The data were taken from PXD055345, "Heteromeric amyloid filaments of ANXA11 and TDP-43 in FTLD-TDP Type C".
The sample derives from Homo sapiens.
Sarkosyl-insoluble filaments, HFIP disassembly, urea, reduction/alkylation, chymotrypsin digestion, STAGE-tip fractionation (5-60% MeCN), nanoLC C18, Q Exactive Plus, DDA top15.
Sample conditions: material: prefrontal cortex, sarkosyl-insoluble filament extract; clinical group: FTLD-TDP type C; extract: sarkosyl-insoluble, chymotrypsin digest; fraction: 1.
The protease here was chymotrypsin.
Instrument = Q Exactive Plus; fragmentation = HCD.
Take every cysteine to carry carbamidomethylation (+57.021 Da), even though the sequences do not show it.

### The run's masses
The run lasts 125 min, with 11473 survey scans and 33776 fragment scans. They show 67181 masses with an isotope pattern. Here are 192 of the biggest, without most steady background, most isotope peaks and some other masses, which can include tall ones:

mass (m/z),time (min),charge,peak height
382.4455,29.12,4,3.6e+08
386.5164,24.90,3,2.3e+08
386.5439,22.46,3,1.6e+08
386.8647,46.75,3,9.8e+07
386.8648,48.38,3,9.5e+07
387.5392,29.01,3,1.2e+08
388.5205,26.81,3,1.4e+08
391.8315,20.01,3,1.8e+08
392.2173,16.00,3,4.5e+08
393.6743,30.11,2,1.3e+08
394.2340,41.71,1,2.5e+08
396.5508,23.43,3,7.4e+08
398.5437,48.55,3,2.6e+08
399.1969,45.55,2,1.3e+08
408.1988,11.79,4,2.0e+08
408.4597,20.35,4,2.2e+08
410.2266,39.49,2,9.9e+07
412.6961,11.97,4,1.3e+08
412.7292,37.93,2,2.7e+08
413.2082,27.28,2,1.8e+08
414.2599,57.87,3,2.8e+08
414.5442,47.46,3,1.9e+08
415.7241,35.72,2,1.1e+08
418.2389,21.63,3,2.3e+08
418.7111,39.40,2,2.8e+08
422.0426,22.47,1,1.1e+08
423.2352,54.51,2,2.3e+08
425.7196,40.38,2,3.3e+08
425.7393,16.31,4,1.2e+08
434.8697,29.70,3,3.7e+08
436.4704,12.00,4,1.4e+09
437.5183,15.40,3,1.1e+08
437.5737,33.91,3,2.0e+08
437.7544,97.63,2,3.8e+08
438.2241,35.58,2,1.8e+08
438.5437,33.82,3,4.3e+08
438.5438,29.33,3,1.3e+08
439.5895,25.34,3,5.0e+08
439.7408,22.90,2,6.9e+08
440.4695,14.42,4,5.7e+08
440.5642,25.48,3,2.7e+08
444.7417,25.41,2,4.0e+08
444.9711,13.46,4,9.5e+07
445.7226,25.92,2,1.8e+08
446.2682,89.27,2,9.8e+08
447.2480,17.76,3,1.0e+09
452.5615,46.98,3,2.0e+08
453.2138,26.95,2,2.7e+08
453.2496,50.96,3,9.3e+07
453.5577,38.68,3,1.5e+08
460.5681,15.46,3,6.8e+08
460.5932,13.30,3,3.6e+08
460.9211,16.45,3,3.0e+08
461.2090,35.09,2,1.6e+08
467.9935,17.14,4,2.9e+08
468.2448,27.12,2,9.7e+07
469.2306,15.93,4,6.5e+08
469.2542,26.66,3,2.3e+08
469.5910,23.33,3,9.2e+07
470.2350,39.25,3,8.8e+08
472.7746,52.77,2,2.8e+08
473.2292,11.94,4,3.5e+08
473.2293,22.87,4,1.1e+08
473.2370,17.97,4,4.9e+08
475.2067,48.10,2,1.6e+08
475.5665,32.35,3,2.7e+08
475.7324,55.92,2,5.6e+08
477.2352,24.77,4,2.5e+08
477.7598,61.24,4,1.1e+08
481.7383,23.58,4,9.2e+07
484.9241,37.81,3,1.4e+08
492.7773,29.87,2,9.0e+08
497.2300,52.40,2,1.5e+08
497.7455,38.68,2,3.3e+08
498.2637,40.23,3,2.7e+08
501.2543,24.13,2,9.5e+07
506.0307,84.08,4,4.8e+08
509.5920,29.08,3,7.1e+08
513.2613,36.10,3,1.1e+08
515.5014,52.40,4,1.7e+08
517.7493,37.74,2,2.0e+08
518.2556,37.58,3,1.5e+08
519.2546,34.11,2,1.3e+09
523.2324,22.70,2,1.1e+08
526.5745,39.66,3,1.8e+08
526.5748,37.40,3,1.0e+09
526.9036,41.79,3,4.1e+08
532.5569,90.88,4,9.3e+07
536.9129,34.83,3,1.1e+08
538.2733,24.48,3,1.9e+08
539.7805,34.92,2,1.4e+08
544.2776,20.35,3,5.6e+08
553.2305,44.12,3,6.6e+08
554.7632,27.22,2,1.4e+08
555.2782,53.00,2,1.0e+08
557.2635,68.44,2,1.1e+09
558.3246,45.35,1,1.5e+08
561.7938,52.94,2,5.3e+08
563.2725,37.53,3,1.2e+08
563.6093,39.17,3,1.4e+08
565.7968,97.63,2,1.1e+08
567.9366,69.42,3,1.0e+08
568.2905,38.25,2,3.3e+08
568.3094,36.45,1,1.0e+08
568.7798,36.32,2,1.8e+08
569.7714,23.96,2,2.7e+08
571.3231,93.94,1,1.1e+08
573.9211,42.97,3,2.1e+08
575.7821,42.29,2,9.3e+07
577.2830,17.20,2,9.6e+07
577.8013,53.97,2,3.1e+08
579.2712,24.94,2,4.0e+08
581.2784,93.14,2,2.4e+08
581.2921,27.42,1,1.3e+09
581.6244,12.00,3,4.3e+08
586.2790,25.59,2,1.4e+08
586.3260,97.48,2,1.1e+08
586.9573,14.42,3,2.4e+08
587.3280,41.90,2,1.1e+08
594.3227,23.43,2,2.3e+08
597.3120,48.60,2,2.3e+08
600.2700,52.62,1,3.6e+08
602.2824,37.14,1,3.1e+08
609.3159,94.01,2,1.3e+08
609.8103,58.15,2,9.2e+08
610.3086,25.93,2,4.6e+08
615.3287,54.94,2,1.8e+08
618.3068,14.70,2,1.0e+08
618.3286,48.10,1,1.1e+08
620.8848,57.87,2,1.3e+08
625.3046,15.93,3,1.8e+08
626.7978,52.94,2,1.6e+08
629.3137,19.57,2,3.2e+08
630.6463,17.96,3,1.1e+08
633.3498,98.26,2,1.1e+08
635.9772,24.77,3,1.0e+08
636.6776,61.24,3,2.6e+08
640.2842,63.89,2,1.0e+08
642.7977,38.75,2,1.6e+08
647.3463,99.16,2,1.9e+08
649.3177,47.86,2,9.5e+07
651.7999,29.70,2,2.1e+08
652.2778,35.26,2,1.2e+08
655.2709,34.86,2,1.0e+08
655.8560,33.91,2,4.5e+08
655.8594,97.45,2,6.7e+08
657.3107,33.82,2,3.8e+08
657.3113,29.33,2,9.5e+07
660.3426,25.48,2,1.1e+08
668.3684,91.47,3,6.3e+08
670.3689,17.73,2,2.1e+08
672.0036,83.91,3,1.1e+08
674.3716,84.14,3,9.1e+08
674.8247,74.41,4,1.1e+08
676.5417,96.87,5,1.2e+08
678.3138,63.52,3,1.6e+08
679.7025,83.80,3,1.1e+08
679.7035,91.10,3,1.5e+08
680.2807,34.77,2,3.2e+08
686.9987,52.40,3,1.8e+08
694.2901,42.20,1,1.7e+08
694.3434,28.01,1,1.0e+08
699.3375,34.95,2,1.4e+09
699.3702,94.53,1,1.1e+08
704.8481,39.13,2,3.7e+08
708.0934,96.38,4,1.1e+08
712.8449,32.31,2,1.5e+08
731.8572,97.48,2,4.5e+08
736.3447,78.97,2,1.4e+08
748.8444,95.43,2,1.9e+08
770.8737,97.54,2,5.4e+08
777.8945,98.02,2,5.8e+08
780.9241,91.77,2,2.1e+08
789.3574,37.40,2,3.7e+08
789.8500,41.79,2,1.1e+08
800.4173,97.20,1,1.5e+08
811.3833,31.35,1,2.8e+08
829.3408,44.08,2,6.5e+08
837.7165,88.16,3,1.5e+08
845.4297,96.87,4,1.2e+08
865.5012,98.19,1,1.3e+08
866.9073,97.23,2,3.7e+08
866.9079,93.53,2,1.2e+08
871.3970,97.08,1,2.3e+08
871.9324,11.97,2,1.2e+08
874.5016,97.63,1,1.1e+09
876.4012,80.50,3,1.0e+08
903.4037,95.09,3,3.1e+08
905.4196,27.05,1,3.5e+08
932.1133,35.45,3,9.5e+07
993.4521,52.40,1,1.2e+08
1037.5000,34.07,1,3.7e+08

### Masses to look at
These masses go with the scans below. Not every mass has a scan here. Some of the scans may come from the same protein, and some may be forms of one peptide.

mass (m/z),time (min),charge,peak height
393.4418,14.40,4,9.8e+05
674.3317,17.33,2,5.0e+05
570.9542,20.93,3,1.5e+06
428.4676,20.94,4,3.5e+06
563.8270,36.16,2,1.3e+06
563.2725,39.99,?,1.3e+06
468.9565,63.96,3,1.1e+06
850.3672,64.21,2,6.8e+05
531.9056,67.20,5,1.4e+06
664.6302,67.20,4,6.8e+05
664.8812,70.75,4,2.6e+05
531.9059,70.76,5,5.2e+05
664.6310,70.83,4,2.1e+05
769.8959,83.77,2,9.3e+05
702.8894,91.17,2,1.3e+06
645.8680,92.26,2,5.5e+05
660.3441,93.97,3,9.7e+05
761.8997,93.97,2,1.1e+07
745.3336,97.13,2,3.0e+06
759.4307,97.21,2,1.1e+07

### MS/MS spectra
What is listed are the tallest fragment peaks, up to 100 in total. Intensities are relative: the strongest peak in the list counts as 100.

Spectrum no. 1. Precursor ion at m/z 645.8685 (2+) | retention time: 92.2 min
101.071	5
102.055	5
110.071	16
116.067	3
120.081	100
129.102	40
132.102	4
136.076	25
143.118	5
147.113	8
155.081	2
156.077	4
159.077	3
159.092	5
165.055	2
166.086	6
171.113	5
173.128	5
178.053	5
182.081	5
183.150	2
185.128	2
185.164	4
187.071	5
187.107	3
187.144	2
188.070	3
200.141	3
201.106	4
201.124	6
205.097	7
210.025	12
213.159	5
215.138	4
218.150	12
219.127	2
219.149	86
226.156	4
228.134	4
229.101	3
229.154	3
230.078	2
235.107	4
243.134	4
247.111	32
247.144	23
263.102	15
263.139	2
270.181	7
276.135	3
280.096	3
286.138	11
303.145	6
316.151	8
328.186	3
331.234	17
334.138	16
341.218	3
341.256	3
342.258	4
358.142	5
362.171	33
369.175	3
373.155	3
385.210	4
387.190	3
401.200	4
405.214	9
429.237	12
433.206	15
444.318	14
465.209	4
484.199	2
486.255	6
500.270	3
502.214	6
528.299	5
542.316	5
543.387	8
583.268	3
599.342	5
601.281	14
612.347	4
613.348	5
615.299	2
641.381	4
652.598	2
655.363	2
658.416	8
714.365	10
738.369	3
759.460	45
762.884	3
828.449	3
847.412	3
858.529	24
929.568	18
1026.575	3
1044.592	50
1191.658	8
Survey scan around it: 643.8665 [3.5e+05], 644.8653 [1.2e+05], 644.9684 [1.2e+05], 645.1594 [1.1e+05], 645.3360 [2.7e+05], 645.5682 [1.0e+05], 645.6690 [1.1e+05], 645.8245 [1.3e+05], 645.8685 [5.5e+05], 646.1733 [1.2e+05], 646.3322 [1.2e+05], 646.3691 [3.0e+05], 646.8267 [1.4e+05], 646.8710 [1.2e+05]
Fragment annotation: 147.113 -> y1 +K, 218.150 -> y2 +A, 331.234 -> y3 +I, 444.318 -> y4 +I, 543.387 -> y5 +V, 658.416 -> y6 +D, 759.460 -> y7 +T, 858.529 -> y8 +V, 929.568 -> y9 +A, 1044.592 -> y10 +D, 1191.658 -> y11 +F, 247.144 -> b2 +VF, 362.171 -> b3 +D, 433.206 -> b4 +A, 847.412 -> b8, 129.102 -> y1-H2O, 200.141 -> y2-H2O, 201.124 -> y2-NH3, 641.381 -> y6-NH3, 1026.575 -> y10-H2O, 219.149 -> a2, 405.214 -> a4, 143.118 -> internal AV-CO, 159.077 -> internal DA-CO, 171.113 -> internal AV, 185.128 -> internal IA, 185.164 -> internal VI-CO, 187.071 -> internal DA, 213.159 -> internal VI, 235.107 -> internal FD-CO, 263.102 -> internal FD, 286.138 -> internal DAV, 316.151 -> internal VTD, 328.186 -> internal DVI, 334.138 -> internal FDA, 387.190 -> internal DAVT, 429.237 -> internal TDVI, 120.081 -> imm. F
Peptide matches: {"VFDAVTDVIIAK": "confident"}

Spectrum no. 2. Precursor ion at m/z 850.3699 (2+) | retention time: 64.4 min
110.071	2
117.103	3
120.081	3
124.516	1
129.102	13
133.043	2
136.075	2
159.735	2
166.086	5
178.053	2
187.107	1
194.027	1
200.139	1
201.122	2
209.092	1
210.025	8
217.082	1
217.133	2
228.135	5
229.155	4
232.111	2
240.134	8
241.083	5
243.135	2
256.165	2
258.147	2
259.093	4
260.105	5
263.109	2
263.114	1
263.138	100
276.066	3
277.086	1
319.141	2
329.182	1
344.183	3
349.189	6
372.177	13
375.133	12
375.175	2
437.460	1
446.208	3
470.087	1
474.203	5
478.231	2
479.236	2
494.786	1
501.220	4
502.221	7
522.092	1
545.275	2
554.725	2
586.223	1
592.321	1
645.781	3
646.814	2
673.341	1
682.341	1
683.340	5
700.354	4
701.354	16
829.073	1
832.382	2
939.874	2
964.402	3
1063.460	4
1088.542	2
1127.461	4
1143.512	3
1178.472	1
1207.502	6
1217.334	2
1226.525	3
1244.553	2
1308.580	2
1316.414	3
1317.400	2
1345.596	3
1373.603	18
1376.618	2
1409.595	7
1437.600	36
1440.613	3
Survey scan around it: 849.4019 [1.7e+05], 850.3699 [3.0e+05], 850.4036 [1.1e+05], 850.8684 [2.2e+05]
Fragment annotation: 166.086 -> y1 +F, 263.138 -> y2 +P, 1127.461 -> y9, 1226.525 -> y10 +V, 1440.613 -> y12 +DV, 260.105 -> b2 +VC, 375.133 -> b3 +D, 474.203 -> b4 +V, 1207.502 -> b10, 1437.600 -> b12 +TE, 1063.460 -> y9-CH4SO, 1143.512 -> b10-CH4SO, 1244.553 -> b11-CH4SO, 645.781 -> b11-H2O++, 1373.603 -> b12-CH4SO, 232.111 -> a2, 446.208 -> a4, 1409.595 -> a12, 187.107 -> internal VS, 217.082 -> internal DT, 276.066 -> internal CD, 277.086 -> internal M[+15.9949]E, 120.081 -> imm. F, 133.043 -> imm. C(cam)
Peptide matches: {"VCDVVSRM[+15.9949]EDTEPF": "confident"}

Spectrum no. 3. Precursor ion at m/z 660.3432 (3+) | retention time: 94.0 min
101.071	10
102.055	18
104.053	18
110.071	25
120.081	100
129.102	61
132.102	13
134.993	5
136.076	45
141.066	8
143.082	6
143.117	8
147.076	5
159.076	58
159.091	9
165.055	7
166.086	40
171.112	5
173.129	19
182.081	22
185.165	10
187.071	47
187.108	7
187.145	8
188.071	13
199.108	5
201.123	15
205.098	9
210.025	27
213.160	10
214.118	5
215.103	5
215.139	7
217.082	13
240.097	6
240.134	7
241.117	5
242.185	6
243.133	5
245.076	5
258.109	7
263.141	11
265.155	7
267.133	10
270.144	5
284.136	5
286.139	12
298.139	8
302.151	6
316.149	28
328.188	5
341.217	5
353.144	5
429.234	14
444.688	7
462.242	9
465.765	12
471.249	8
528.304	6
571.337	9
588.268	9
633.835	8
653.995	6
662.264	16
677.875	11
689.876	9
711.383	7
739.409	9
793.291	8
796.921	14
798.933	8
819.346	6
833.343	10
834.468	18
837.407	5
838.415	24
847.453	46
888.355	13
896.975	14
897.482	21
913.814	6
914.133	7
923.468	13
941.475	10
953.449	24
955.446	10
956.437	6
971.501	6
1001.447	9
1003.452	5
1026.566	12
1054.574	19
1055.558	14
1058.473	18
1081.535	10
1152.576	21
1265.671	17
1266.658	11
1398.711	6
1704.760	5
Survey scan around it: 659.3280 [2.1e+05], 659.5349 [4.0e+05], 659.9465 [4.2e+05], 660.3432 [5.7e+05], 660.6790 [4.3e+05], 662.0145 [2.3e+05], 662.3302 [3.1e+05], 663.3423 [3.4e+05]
Fragment annotation: 182.081 -> y1 +Y, 838.415 -> y7, 953.449 -> y8 +N[+0.9840], 1081.535 -> y9 +K, 1152.576 -> y10 +A, 1265.671 -> y11 +I, 689.876 -> y12++ +I, 739.409 -> y13++ +V, 796.921 -> y14++ +D, 847.453 -> y15++ +T, 896.975 -> y16++ +V, 187.071 -> b2 +DA, 286.139 -> b3 +V, 1026.566 -> b10, 159.076 -> a2, 298.139 -> internal VTD-H2O, 316.149 -> internal VTD, 429.234 -> internal TDVI, 136.076 -> imm. Y, 897.482 -> y16++ M+1
Peptide matches: {"DAVTDVIIAKN[+0.9840]LRGCGLY": "probable"}

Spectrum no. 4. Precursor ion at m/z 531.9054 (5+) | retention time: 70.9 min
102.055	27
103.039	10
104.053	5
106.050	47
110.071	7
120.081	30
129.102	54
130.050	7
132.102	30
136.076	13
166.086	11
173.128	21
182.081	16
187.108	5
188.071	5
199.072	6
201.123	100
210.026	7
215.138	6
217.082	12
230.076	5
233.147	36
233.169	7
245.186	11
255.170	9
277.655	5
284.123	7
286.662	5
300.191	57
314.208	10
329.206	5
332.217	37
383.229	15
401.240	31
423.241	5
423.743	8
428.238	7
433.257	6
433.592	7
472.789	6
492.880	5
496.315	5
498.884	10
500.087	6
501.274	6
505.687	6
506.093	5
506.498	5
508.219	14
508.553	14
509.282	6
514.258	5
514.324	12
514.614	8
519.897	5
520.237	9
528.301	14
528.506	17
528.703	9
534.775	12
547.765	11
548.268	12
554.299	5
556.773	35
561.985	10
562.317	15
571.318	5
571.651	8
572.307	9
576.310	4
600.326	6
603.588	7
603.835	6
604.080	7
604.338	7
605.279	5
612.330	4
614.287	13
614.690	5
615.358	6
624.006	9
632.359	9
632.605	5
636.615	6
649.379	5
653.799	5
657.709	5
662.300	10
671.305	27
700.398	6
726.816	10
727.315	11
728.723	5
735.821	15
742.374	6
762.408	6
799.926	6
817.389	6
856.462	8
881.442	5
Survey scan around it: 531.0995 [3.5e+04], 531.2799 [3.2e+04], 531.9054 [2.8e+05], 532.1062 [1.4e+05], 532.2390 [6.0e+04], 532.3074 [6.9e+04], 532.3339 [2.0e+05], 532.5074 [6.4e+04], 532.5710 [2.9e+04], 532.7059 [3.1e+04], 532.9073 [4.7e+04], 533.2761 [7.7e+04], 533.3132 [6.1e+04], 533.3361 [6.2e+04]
Fragment annotation: 132.102 -> y1 +L, 245.186 -> y2 +L, 472.789 -> y9++, 615.358 -> y12++ +DGI, 614.690 -> y17+++, 657.709 -> y18+++ +E, 501.274 -> b4, 572.307 -> b5 +A, 286.662 -> b5++, 649.379 -> b11++, 433.257 -> b11+++, 514.614 -> b13+++ +ED, 799.926 -> b14++ +G, 856.462 -> b15++ +I, 571.318 -> b15+++, 600.326 -> b16+++ +S, 624.006 -> b17+++ +A, 728.723 -> b20+++ +AKD, 554.299 -> b5-H2O, 277.655 -> b5-H2O++, 762.408 -> b13-H2O++, 102.055 -> a1, 528.301 -> parent-H2O^5, 528.506 -> parent-NH3^5, 433.592 -> b11+++ M+1, 528.703 -> parent-NH3^5 M+1, 571.651 -> b15+++ M+1
Peptide matches: {"ERSKAIEKNLKEDGISAAKDVKLL": "confident"}

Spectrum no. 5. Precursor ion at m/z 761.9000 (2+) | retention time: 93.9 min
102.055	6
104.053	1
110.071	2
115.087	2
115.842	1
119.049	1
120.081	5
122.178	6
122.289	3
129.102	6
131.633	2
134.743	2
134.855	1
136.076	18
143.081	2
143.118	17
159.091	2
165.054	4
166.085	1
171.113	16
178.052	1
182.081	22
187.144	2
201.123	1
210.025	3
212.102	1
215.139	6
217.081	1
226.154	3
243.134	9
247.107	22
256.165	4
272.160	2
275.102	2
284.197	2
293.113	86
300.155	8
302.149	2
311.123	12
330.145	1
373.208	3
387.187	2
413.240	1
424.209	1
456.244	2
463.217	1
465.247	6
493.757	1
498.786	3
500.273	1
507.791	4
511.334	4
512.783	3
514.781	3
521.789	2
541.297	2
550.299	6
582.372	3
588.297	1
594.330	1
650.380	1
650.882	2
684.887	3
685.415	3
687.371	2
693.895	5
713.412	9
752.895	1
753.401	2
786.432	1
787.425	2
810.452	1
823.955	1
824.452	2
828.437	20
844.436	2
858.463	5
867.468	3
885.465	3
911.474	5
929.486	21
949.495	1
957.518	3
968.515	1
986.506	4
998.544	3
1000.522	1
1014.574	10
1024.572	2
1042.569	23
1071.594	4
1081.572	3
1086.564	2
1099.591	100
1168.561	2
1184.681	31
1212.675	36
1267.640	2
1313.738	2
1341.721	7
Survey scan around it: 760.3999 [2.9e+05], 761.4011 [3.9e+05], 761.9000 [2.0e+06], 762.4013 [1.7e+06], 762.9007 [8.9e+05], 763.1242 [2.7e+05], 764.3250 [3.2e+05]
Fragment annotation: 182.081 -> y1 +Y, 311.123 -> y2 +E, 424.209 -> y3 +I, 1168.561 -> y10, 1267.640 -> y11 +V, 143.081 -> b2 +AA, 256.165 -> b3 +I, 511.334 -> b5 +VR, 582.372 -> b6 +A, 713.412 -> b7 +M, 828.437 -> b8 +D, 929.486 -> b9 +T, 465.247 -> b9++, 1042.569 -> b10 +L, 521.789 -> b10++, 1099.591 -> b11 +G, 550.299 -> b11++, 1212.675 -> b12 +I, 1341.721 -> b13 +E, 293.113 -> y2-H2O, 463.217 -> y4-H2O, 911.474 -> b9-H2O, 456.244 -> b9-H2O++, 512.783 -> b10-H2O++, 1081.572 -> b11-H2O, 541.297 -> b11-H2O++, 115.087 -> a2, 685.415 -> a7, 1014.574 -> a10, 1071.594 -> a11, 1184.681 -> a12, 752.895 -> parent-H2O++, 143.118 -> internal LG-CO, 171.113 -> internal LG, 187.144 -> internal TL-CO, 215.139 -> internal TL, 217.081 -> internal DT, 243.134 -> internal IE, 272.160 -> internal TLG, 284.197 -> internal AIV, 300.155 -> internal GIE, 387.187 -> internal DTLG, 413.240 -> internal LGIE, 102.055 -> imm. E, 104.053 -> imm. M, 136.076 -> imm. Y, 753.401 -> parent-H2O++ M+1
Peptide matches: {"AAIVRAMDTLGIEY": "confident"}

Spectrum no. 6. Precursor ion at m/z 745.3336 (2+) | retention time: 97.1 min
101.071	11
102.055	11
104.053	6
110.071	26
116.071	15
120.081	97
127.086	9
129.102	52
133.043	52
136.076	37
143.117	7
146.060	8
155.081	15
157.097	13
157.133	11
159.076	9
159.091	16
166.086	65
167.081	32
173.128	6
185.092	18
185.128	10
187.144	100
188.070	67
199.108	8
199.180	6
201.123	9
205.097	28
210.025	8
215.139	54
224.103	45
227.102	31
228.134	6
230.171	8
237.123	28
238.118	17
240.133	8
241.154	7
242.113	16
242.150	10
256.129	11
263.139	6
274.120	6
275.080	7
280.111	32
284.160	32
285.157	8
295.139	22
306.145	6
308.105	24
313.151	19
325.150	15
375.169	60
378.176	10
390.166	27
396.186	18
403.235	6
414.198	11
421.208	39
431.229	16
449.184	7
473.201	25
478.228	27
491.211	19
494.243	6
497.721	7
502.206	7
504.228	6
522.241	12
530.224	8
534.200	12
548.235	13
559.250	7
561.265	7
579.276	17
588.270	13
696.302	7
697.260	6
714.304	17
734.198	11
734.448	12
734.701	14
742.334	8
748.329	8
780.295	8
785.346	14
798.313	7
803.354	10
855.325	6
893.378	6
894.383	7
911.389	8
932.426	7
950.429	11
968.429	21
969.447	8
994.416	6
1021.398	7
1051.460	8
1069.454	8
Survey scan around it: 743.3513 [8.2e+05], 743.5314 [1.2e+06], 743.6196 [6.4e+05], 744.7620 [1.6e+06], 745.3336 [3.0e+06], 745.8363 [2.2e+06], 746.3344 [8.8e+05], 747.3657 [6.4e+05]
Fragment annotation: 166.086 -> y1 +F, 237.123 -> y2 +A, 421.208 -> y4 +PS, 478.228 -> y5 +G, 579.276 -> y6 +T, 742.334 -> y7 +Y, 968.429 -> y9 +PE, 215.139 -> b2 +TI, 375.169 -> b3 +C, 522.241 -> b4 +F, 748.329 -> b6 +PE, 911.389 -> b7 +Y, 1069.454 -> b9 +TG, 306.145 -> y3-H2O, 561.265 -> y6-H2O, 950.429 -> y9-H2O, 504.228 -> b4-H2O, 893.378 -> b7-H2O, 1051.460 -> b9-H2O, 187.144 -> a2, 494.243 -> a4, 224.103 -> internal GPS-H2O, 238.118 -> internal TGP-H2O, 242.113 -> internal GPS, 256.129 -> internal TGP, 313.151 -> internal GPSA, 390.166 -> internal PEY, 491.211 -> internal PEYT, 534.200 -> internal CFPE, 548.235 -> internal PEYTG, 102.055 -> imm. E, 120.081 -> imm. F, 133.043 -> imm. C(cam), 136.076 -> imm. Y, 894.383 -> b7-H2O M+1
Peptide matches: {"TICFPEYTGPSAF": "confident"}

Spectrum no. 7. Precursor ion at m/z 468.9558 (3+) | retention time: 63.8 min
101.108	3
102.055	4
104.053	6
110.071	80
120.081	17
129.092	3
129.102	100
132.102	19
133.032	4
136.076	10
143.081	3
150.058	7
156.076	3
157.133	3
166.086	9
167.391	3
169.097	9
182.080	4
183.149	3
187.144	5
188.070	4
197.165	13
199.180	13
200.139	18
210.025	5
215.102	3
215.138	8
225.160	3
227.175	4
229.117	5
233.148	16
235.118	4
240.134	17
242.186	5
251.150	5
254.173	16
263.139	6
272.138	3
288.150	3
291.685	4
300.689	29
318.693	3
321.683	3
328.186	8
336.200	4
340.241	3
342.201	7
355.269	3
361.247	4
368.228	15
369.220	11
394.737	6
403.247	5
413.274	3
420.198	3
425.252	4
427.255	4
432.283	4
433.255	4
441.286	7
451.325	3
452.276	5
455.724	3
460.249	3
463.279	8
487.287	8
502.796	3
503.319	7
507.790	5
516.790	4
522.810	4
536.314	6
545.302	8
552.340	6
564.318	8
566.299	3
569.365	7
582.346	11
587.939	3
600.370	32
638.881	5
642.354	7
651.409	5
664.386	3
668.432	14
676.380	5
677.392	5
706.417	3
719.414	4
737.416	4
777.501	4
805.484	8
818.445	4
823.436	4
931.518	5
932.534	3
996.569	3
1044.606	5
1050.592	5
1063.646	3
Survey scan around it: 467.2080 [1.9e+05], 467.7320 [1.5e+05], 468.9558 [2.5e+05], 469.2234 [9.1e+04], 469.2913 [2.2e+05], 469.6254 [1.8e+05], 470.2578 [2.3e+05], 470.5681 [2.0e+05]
Fragment annotation: 132.102 -> y1 +L, 233.148 -> y2 +T, 361.247 -> y3 +K, 432.283 -> y4 +A, 503.319 -> y5 +A, 600.370 -> y6 +P, 300.689 -> y6++, 737.416 -> y7 +H, 369.220 -> y7++, 1050.592 -> y10 +DVV, 582.346 -> y11++ +L, 638.881 -> y12++ +L, 242.186 -> b2 +KL, 355.269 -> b3 +L, 569.365 -> b5 +DV, 668.432 -> b6 +V, 805.484 -> b7 +H, 403.247 -> b7++, 487.287 -> b9++ +PA, 1044.606 -> b10 +A, 522.810 -> b10++, 215.138 -> y2-H2O, 291.685 -> y6-H2O++, 719.414 -> y7-H2O, 516.790 -> y10-H2O++, 225.160 -> b2-NH3, 552.340 -> b5-NH3, 651.409 -> b6-NH3, 394.737 -> b7-NH3++, 101.108 -> a1, 777.501 -> a7, 463.279 -> parent-NH3+++, 143.081 -> internal AA, 169.097 -> internal PA, 199.180 -> internal LL-CO, 200.139 -> internal AK, 215.102 -> internal DV, 227.175 -> internal LL, 229.117 -> internal LD, 235.118 -> internal HP, 240.134 -> internal PAA, 328.186 -> internal LDV, 336.200 -> internal VVH, 342.201 -> internal LLD, 368.228 -> internal PAAK, 427.255 -> internal LDVV, 433.255 -> internal VVHP, 110.071 -> imm. H
Peptide matches: {"KLLDVVHPAAKTL": "confident"}

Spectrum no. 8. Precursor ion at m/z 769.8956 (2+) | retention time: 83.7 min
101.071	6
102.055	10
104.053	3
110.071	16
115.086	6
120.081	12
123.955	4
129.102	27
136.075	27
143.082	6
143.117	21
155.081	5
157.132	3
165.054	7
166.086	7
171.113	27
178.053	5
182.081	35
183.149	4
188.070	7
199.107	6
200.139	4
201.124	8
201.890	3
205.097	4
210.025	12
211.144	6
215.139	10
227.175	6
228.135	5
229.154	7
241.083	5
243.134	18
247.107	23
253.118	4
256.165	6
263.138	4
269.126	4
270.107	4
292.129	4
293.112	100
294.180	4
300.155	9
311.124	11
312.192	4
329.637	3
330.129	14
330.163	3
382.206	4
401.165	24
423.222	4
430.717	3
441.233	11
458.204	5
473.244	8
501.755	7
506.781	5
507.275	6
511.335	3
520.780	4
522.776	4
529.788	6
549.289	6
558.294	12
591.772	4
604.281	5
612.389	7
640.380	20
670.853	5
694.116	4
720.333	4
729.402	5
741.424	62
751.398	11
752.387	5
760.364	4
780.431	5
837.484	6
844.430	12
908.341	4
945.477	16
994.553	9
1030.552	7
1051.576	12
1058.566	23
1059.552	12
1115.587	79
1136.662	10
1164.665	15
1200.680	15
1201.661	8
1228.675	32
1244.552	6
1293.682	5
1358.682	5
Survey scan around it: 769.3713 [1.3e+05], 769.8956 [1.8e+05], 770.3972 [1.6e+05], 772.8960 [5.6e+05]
Against scan 5, this peptide measures about 15.99 Da heavier. Shared peaks include scan 5's b2, b3, b5, y1 and y2. Moved by the same mass, divided by the ion's charge: that scan's b7 to 729.402, b8 to 844.430, b9 to 945.477, b9++ to 473.244, b10 to 1058.566.
Fragment annotation: 182.081 -> y1 +Y, 311.124 -> y2 +E, 143.082 -> b2 +AA, 256.165 -> b3 +I, 511.335 -> b5 +VR, 729.402 -> b7 +AM[+15.9949], 844.430 -> b8 +D, 945.477 -> b9 +T, 473.244 -> b9++, 1058.566 -> b10 +L, 529.788 -> b10++, 1115.587 -> b11 +G, 558.294 -> b11++, 1228.675 -> b12 +I, 293.112 -> y2-H2O, 780.431 -> b8-CH4SO, 520.780 -> b10-H2O++, 549.289 -> b11-H2O++, 1164.665 -> b12-CH4SO, 670.853 -> b13-NH3++, 115.086 -> a2, 1200.680 -> a12, 300.155 -> internal GIE, 330.163 -> internal DTL, 102.055 -> imm. E, 104.053 -> imm. M, 136.075 -> imm. Y
Peptide matches: {"AAIVRAM[+15.9949]DTLGIEY": "confident"}

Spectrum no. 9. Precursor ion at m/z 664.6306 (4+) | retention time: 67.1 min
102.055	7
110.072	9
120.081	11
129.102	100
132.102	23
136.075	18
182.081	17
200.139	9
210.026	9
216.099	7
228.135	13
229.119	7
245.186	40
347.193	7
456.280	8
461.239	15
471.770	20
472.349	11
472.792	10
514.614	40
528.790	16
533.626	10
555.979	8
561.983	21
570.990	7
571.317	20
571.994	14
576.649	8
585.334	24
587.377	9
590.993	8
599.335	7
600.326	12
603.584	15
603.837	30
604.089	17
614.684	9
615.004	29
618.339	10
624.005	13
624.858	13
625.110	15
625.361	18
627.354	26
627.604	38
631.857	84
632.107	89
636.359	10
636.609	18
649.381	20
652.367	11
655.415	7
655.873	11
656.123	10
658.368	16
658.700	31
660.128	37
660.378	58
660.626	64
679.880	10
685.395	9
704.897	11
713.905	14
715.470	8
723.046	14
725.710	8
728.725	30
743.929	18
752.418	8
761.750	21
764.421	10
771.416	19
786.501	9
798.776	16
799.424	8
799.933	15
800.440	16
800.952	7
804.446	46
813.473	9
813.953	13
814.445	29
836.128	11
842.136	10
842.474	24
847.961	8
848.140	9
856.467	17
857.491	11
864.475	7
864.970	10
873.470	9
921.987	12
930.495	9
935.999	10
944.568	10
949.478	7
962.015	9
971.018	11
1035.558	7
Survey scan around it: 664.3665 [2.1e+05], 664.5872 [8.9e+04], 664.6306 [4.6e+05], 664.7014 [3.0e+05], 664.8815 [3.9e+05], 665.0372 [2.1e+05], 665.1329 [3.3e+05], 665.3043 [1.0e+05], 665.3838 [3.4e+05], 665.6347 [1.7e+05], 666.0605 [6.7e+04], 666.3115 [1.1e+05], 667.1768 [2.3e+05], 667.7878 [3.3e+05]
The same neutral mass as scan 4, in a different charge state, but 4 min earlier. Shared peaks include scan 4's b15++, b15+++, b16+++, b17+++, b20+++, y1, y2 and y9++.
Fragment annotation: 132.102 -> y1 +L, 245.186 -> y2 +L, 472.349 -> y4 +VK, 587.377 -> y5 +D, 715.470 -> y6 +K, 786.501 -> y7 +A, 944.568 -> y9 +SA, 472.792 -> y9++, 679.880 -> y13++, 743.929 -> y14++ +K, 857.491 -> y16++ +NL, 571.994 -> y16+++, 685.395 -> b6, 814.445 -> b7 +E, 471.770 -> b8++ +K, 528.790 -> b9++ +N, 585.334 -> b10++ +L, 649.381 -> b11++ +K, 713.905 -> b12++ +E, 771.416 -> b13++ +D, 514.614 -> b13+++, 799.933 -> b14++ +G, 533.626 -> b14+++, 856.467 -> b15++ +I, 571.317 -> b15+++, 600.326 -> b16+++ +S, 624.005 -> b17+++ +A, 971.018 -> b18++ +A, 728.725 -> b20+++ +KD, 761.750 -> b21+++ +V, 804.446 -> b22+++ +K, 842.136 -> b23+++ +L, 704.897 -> b12-H2O++, 847.961 -> b15-NH3++, 962.015 -> b18-H2O++, 102.055 -> a1, 660.128 -> parent-H2O++++, 660.378 -> parent-NH3++++, 456.280 -> internal DVKL, 660.626 -> parent-NH3++++ M+1, 800.440 -> b14++ M+1, 842.474 -> b23+++ M+1
Peptide matches: {"ERSKAIEKNLKEDGISAAKDVKLL": "confident"}

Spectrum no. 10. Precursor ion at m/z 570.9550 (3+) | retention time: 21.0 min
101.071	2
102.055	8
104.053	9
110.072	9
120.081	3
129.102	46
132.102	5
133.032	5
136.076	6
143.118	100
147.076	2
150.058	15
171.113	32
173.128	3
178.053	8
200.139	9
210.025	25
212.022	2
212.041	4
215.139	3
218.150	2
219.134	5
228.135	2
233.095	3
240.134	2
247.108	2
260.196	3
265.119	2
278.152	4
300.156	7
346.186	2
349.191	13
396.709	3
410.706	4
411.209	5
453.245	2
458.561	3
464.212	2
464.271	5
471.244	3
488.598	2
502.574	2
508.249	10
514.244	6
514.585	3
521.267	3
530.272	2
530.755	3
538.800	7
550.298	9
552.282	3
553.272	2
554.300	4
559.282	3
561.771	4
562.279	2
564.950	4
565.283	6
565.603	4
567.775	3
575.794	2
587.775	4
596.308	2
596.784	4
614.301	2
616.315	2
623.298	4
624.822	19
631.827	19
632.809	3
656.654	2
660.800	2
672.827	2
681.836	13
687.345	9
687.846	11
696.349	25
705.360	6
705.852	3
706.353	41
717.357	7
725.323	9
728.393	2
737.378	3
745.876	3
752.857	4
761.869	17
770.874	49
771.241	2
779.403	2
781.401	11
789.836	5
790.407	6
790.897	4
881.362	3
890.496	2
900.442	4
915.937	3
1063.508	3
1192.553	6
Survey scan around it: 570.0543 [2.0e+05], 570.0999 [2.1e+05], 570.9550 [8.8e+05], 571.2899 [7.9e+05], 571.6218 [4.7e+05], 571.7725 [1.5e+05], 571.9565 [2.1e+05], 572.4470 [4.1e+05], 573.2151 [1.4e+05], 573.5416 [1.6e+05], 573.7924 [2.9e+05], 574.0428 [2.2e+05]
Fragment annotation: 150.058 -> y1 +M, 278.152 -> y2 +K, 349.191 -> y3 +A, 464.212 -> y4 +D, 538.800 -> y9++, 596.308 -> y10++ +D, 624.822 -> y11++ +G, 706.353 -> y12++ +Y, 770.874 -> y13++ +E, 171.113 -> b2 +GI, 300.156 -> b3 +E, 681.836 -> b12++, 717.357 -> b13++ +A, 781.401 -> b14++ +K, 761.869 -> y13-H2O++, 672.827 -> b12-H2O++, 143.118 -> a2, 564.950 -> parent-H2O+++, 565.283 -> parent-NH3+++, 200.139 -> internal KA, 102.055 -> imm. E, 104.053 -> imm. M, 136.076 -> imm. Y
Peptide matches: {"GIEYGDKERKADAKM": "confident"}

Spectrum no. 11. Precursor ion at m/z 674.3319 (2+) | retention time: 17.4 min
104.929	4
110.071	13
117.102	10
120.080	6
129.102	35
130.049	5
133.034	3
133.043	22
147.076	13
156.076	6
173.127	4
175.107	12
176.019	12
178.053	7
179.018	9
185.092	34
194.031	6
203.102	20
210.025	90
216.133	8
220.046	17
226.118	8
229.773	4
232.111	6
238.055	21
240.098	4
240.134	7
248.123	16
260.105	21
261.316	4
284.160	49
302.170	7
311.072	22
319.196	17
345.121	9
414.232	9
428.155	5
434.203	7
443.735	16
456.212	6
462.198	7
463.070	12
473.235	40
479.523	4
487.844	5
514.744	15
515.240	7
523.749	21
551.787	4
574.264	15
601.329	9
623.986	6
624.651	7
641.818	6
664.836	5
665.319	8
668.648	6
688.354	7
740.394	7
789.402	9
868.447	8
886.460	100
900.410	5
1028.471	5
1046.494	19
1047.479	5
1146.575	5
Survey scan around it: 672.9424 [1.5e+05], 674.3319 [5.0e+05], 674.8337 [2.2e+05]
Fragment annotation: 147.076 -> y1 +Q, 248.123 -> y2 +T, 473.235 -> y4 +PQ, 601.329 -> y5 +K, 688.354 -> y6 +S, 789.402 -> y7 +T, 886.460 -> y8 +P, 443.735 -> y8++, 1046.494 -> y9 +C, 523.749 -> y9++, 203.102 -> b2 +TT, 302.170 -> b3 +V, 462.198 -> b4 +C, 130.049 -> y1-NH3, 456.212 -> y4-NH3, 868.447 -> y8-H2O, 1028.471 -> y9-H2O, 514.744 -> y9-H2O++, 515.240 -> y9-NH3++, 185.092 -> b2-H2O, 284.160 -> b3-H2O, 175.107 -> a2, 434.203 -> a4, 665.319 -> parent-H2O++, 216.133 -> internal SK, 226.118 -> internal PQ, 232.111 -> internal VC-CO, 260.105 -> internal VC, 414.232 -> internal PTSK, 133.043 -> imm. C(cam)
Peptide matches: {"TTVCPTSKPQTQ": "confident"}

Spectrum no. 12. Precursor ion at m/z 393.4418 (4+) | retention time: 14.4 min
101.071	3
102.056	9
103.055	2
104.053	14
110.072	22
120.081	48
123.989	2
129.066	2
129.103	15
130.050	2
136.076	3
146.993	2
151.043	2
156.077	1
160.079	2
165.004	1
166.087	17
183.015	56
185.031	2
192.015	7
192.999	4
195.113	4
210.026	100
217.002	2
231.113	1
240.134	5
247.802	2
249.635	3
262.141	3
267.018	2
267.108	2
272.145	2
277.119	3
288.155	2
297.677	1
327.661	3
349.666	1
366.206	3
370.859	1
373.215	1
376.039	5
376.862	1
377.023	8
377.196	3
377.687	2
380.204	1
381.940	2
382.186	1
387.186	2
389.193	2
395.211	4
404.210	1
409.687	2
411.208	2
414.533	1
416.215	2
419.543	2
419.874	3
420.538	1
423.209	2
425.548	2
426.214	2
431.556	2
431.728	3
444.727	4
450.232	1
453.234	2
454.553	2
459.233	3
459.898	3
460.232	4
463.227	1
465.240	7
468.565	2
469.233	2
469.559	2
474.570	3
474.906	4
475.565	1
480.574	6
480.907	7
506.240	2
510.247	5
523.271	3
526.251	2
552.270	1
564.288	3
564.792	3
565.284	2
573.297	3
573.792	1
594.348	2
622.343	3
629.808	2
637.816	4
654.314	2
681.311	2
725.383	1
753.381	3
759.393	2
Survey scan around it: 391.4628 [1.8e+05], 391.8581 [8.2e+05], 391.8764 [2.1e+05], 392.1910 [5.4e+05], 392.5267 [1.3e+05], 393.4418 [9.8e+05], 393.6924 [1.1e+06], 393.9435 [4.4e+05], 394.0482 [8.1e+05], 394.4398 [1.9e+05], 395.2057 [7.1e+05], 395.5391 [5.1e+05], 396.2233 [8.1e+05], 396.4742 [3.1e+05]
Fragment annotation: 166.087 -> y1 +F, 552.270 -> y4 +KEE, 681.311 -> y5 +E, 409.687 -> y6++ +H, 480.574 -> y11+++, 389.193 -> b3 +MTR, 526.251 -> b4 +H, 654.314 -> b5 +Q, 327.661 -> b5++, 753.381 -> b6 +V, 377.196 -> b6++, 510.247 -> b8++ +HE, 426.214 -> b10+++ +KE, 469.233 -> b11+++ +E, 277.119 -> y2-H2O, 565.284 -> b9-H2O++, 629.808 -> b10-H2O++, 387.186 -> internal EKE, 523.271 -> internal TRHQ, 101.071 -> imm. Q, 102.056 -> imm. E, 104.053 -> imm. M, 110.072 -> imm. H, 120.081 -> imm. F, 480.907 -> y11+++ M+1
Peptide matches: {"MTRHQVHEKEEF": "confident"}

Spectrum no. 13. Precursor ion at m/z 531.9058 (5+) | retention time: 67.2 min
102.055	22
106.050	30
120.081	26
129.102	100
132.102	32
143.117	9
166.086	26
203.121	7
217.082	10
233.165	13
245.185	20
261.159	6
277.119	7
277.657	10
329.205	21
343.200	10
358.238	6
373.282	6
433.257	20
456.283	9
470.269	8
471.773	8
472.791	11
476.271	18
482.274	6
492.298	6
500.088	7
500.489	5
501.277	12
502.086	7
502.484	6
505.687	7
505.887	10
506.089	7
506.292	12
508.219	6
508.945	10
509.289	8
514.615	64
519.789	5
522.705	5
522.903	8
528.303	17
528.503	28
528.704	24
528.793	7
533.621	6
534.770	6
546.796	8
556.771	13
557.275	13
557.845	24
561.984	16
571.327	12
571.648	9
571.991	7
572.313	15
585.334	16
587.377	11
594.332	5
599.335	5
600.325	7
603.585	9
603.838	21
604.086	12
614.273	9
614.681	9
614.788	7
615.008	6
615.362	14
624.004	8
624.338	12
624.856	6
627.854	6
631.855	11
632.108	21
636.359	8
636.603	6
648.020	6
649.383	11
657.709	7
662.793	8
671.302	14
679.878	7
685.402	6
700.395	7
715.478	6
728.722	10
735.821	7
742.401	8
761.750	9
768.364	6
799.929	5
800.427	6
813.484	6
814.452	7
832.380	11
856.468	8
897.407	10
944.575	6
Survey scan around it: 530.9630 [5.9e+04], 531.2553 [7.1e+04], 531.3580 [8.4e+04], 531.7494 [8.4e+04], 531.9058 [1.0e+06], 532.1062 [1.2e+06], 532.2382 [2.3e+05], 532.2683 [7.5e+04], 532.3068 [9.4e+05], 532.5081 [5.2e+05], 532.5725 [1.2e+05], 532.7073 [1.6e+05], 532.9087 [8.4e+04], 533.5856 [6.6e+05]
Same neutral mass as scan 9, at another charge and at about the same time. Recurring here: scan 9's y1, y2, y5, y6, y9, y9++, y13++ and y16+++.
Fragment annotation: 132.102 -> y1 +L, 245.185 -> y2 +L, 373.282 -> y3 +K, 587.377 -> y5 +DV, 715.478 -> y6 +K, 358.238 -> y6++, 944.575 -> y9 +SAA, 472.791 -> y9++, 557.845 -> y11++ +GI, 615.362 -> y12++ +D, 679.878 -> y13++ +E, 571.991 -> y16+++ +NLK, 657.709 -> y18+++ +EK, 501.277 -> b4, 572.313 -> b5 +A, 685.402 -> b6 +I, 343.200 -> b6++, 471.773 -> b8++ +EK, 528.793 -> b9++ +N, 585.334 -> b10++ +L, 649.383 -> b11++ +K, 433.257 -> b11+++, 476.271 -> b12+++ +E, 514.615 -> b13+++ +D, 799.929 -> b14++ +G, 533.621 -> b14+++, 856.468 -> b15++ +I, 600.325 -> b16+++ +S, 624.004 -> b17+++ +A, 728.722 -> b20+++ +AKD, 761.750 -> b21+++ +V, 277.657 -> b5-H2O++, 519.789 -> b9-H2O++, 102.055 -> a1, 528.303 -> parent-H2O^5, 528.503 -> parent-NH3^5, 456.283 -> internal DVKL, 528.704 -> parent-NH3^5 M+1, 624.338 -> b17+++ M+1, 800.427 -> b14++ M+1
Peptide matches: {"ERSKAIEKNLKEDGISAAKDVKLL": "confident"}

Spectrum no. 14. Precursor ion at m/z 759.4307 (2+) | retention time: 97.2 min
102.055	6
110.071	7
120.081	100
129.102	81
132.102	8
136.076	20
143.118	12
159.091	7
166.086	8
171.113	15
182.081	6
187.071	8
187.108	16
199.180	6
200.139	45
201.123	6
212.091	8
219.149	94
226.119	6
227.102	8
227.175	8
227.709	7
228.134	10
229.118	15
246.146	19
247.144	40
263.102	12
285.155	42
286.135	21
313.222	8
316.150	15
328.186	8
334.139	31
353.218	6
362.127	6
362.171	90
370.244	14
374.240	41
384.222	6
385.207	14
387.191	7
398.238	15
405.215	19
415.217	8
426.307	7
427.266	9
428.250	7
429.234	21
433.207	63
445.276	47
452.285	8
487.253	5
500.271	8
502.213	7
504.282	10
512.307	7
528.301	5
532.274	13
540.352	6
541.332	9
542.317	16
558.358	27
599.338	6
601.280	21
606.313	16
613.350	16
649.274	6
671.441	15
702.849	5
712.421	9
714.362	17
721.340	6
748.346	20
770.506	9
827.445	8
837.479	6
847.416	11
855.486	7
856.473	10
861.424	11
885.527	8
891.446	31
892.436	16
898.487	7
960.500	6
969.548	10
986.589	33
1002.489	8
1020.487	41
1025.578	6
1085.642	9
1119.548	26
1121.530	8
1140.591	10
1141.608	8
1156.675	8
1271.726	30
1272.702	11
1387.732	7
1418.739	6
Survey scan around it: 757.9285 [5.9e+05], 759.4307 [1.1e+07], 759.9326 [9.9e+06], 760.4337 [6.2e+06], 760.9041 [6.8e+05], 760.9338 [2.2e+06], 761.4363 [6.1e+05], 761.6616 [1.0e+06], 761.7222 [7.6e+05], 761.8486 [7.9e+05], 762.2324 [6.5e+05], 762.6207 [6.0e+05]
Relative to scan 1, the neutral mass is about 227.12 Da heavier. Shared peaks include scan 1's b2, b3, b4 and b8. Moved by the same mass: that scan's y1 to 374.240 (y3 here), y2 to 445.276 (y4 here), y3 to 558.358 (y5 here), y4 to 671.441 (y6 here), y5 to 770.506 (y7 here).
Fragment annotation: 132.102 -> y1 +L, 246.146 -> y2 +N, 374.240 -> y3 +K, 445.276 -> y4 +A, 558.358 -> y5 +I, 671.441 -> y6 +I, 770.506 -> y7 +V, 885.527 -> y8 +D, 986.589 -> y9 +T, 1085.642 -> y10 +V, 1156.675 -> y11 +A, 1271.726 -> y12 +D, 247.144 -> b2 +VF, 362.171 -> b3 +D, 433.207 -> b4 +A, 532.274 -> b5 +V, 748.346 -> b7 +TD, 847.416 -> b8 +V, 960.500 -> b9 +I, 1272.702 -> b12 +IAK, 228.134 -> y2-H2O, 229.118 -> y2-NH3, 427.266 -> y4-H2O, 428.250 -> y4-NH3, 541.332 -> y5-NH3, 969.548 -> y9-NH3, 219.149 -> a2, 504.282 -> a5, 143.118 -> internal AV-CO, 171.113 -> internal AV, 187.071 -> internal DA, 199.180 -> internal II-CO, 200.139 -> internal AK, 201.123 -> internal VT, 227.175 -> internal II, 263.102 -> internal FD, 313.222 -> internal IAK, 316.150 -> internal VTD, 328.186 -> internal DVI, 334.139 -> internal FDA, 415.217 -> internal VTDV, 426.307 -> internal IIAK, 429.234 -> internal TDVI, 120.081 -> imm. F
Peptide matches: {"VFDAVTDVIIAKNL": "confident"}

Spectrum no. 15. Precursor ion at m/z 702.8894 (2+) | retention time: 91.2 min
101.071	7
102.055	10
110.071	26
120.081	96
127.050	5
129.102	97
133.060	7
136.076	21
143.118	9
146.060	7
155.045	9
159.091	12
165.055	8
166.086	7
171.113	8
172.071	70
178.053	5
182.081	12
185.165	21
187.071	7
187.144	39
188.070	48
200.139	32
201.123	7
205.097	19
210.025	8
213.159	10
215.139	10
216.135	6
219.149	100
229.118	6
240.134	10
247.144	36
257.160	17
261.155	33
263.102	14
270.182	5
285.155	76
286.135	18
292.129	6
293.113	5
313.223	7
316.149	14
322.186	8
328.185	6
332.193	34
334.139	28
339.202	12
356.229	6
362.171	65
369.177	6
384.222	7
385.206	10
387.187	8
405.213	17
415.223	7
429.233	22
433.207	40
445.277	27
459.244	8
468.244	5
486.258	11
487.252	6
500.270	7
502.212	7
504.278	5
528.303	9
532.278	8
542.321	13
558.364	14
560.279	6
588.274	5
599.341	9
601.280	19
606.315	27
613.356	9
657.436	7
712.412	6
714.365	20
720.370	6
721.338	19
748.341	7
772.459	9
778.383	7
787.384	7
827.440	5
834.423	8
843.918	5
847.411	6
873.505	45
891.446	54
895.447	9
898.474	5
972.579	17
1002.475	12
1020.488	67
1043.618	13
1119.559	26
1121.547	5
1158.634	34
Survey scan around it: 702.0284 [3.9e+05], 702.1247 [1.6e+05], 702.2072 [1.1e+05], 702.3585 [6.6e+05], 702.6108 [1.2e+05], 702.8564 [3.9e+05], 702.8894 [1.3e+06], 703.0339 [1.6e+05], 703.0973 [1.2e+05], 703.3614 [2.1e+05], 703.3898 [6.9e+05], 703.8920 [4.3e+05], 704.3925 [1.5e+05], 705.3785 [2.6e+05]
Relative to scan 14, this peptide measures about 113.08 Da lighter. Shared peaks include scan 14's b2, b3, b4, b5, b7 and b8. Shifted by that mass: scan 14's y2 to 133.060 (y1 here), y3 to 261.155 (y2 here), y4 to 332.193 (y3 here), y5 to 445.277 (y4 here), y6 to 558.364 (y5 here).
Fragment annotation: 133.060 -> y1 +N, 261.155 -> y2 +K, 332.193 -> y3 +A, 445.277 -> y4 +I, 558.364 -> y5 +I, 657.436 -> y6 +V, 772.459 -> y7 +D, 873.505 -> y8 +T, 972.579 -> y9 +V, 1043.618 -> y10 +A, 1158.634 -> y11 +D, 247.144 -> b2 +VF, 362.171 -> b3 +D, 433.207 -> b4 +A, 532.278 -> b5 +V, 748.341 -> b7 +TD, 847.411 -> b8 +V, 219.149 -> a2, 405.213 -> a4, 504.278 -> a5, 313.223 -> internal IAK, 316.149 -> internal VTD, 328.185 -> internal DVI, 334.139 -> internal FDA, 387.187 -> internal DAVT, 429.233 -> internal TDVI, 120.081 -> imm. F
Peptide matches: {"VFDAVTDVIIAKN": "confident"}

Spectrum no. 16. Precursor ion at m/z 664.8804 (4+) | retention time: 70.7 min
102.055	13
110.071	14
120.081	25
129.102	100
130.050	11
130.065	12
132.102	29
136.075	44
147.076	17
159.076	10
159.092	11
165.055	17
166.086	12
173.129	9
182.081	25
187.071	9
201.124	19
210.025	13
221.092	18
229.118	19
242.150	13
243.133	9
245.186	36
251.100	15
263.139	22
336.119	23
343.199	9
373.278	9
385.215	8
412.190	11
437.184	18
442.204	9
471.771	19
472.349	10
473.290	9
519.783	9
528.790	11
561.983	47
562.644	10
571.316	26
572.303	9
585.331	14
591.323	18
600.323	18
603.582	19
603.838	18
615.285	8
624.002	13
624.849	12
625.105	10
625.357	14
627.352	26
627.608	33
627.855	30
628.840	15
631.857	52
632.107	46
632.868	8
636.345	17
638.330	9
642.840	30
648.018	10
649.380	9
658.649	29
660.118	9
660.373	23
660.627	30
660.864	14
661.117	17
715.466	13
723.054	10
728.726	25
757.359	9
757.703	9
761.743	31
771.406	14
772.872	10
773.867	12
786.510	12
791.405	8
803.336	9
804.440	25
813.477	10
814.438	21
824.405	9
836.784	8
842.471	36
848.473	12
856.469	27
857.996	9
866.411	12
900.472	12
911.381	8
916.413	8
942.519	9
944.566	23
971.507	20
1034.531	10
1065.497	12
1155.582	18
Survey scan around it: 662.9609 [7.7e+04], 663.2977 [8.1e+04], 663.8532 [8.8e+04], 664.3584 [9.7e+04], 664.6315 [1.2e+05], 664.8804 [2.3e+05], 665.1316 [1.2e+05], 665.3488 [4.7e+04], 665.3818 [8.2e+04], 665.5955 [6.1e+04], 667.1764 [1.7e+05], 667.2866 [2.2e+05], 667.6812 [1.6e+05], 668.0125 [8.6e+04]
Fragment annotation: 132.102 -> y1 +L, 245.186 -> y2 +L, 373.278 -> y3 +K, 472.349 -> y4 +V, 715.466 -> y6 +KD, 786.510 -> y7 +A, 944.566 -> y9 +SA, 572.303 -> b5, 343.199 -> b6++ +I, 814.438 -> b7 +E, 942.519 -> b8 +K, 471.771 -> b8++, 528.790 -> b9++ +N, 585.331 -> b10++ +L, 649.380 -> b11++ +K, 771.406 -> b13++ +ED, 856.469 -> b15++ +GI, 571.316 -> b15+++, 600.323 -> b16+++ +S, 624.002 -> b17+++ +A, 728.726 -> b20+++ +AKD, 761.743 -> b21+++ +V, 804.440 -> b22+++ +K, 848.473 -> y16-H2O++, 519.783 -> b9-H2O++, 791.405 -> b14-NH3++, 102.055 -> a1, 660.118 -> parent-H2O++++, 660.373 -> parent-NH3++++, 660.627 -> parent-NH3++++ M+1
Peptide matches: {"ERSKAIEKNLKEDGISAAKDVKLL via the M+1 peak": "confident"}

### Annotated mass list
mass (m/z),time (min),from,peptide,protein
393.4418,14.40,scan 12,MTRHQVHEKEEF,NF1
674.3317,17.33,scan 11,TTVCPTSKPQTQ,SRC
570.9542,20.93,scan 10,GIEYGDKERKADAKM,GNAO1
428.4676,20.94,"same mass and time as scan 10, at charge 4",GIEYGDKERKADAKM,GNAO1
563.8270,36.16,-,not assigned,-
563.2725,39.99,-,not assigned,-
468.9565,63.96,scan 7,KLLDVVHPAAKTL,CCT7
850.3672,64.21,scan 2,VCDVVSRM[+15.9949]EDTEPF,GNAO1
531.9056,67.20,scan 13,ERSKAIEKNLKEDGISAAKDVKLL,GNAO1
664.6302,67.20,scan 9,ERSKAIEKNLKEDGISAAKDVKLL,GNAO1
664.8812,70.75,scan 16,ERSKAIEKNLKEDGISAAKDVKLL via the M+1 peak,GNAO1
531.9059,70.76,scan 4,ERSKAIEKNLKEDGISAAKDVKLL,GNAO1
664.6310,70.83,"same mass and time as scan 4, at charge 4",ERSKAIEKNLKEDGISAAKDVKLL,GNAO1
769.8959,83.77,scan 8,AAIVRAM[+15.9949]DTLGIEY,GNAO1
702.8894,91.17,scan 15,VFDAVTDVIIAKN,a variant or close relative of GNAO1
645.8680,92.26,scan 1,VFDAVTDVIIAK,a variant or close relative of GNAO1
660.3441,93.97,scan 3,DAVTDVIIAKN[+0.9840]LRGCGLY,a variant or close relative of GNAO1
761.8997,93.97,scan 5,AAIVRAMDTLGIEY,GNAO1
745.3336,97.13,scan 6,TICFPEYTGPSAF,a variant or close relative of GNAO1
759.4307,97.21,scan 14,VFDAVTDVIIAKNL,a variant or close relative of GNAO1

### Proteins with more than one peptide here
- Scans 1, 2, 3, 4, 5, 6, 8, 9, 10, 13, 14, 15 and 16: 9 peptides of Guanine nucleotide-binding protein G(o) subunit alpha (GNAO1, P09471) or of its close relatives.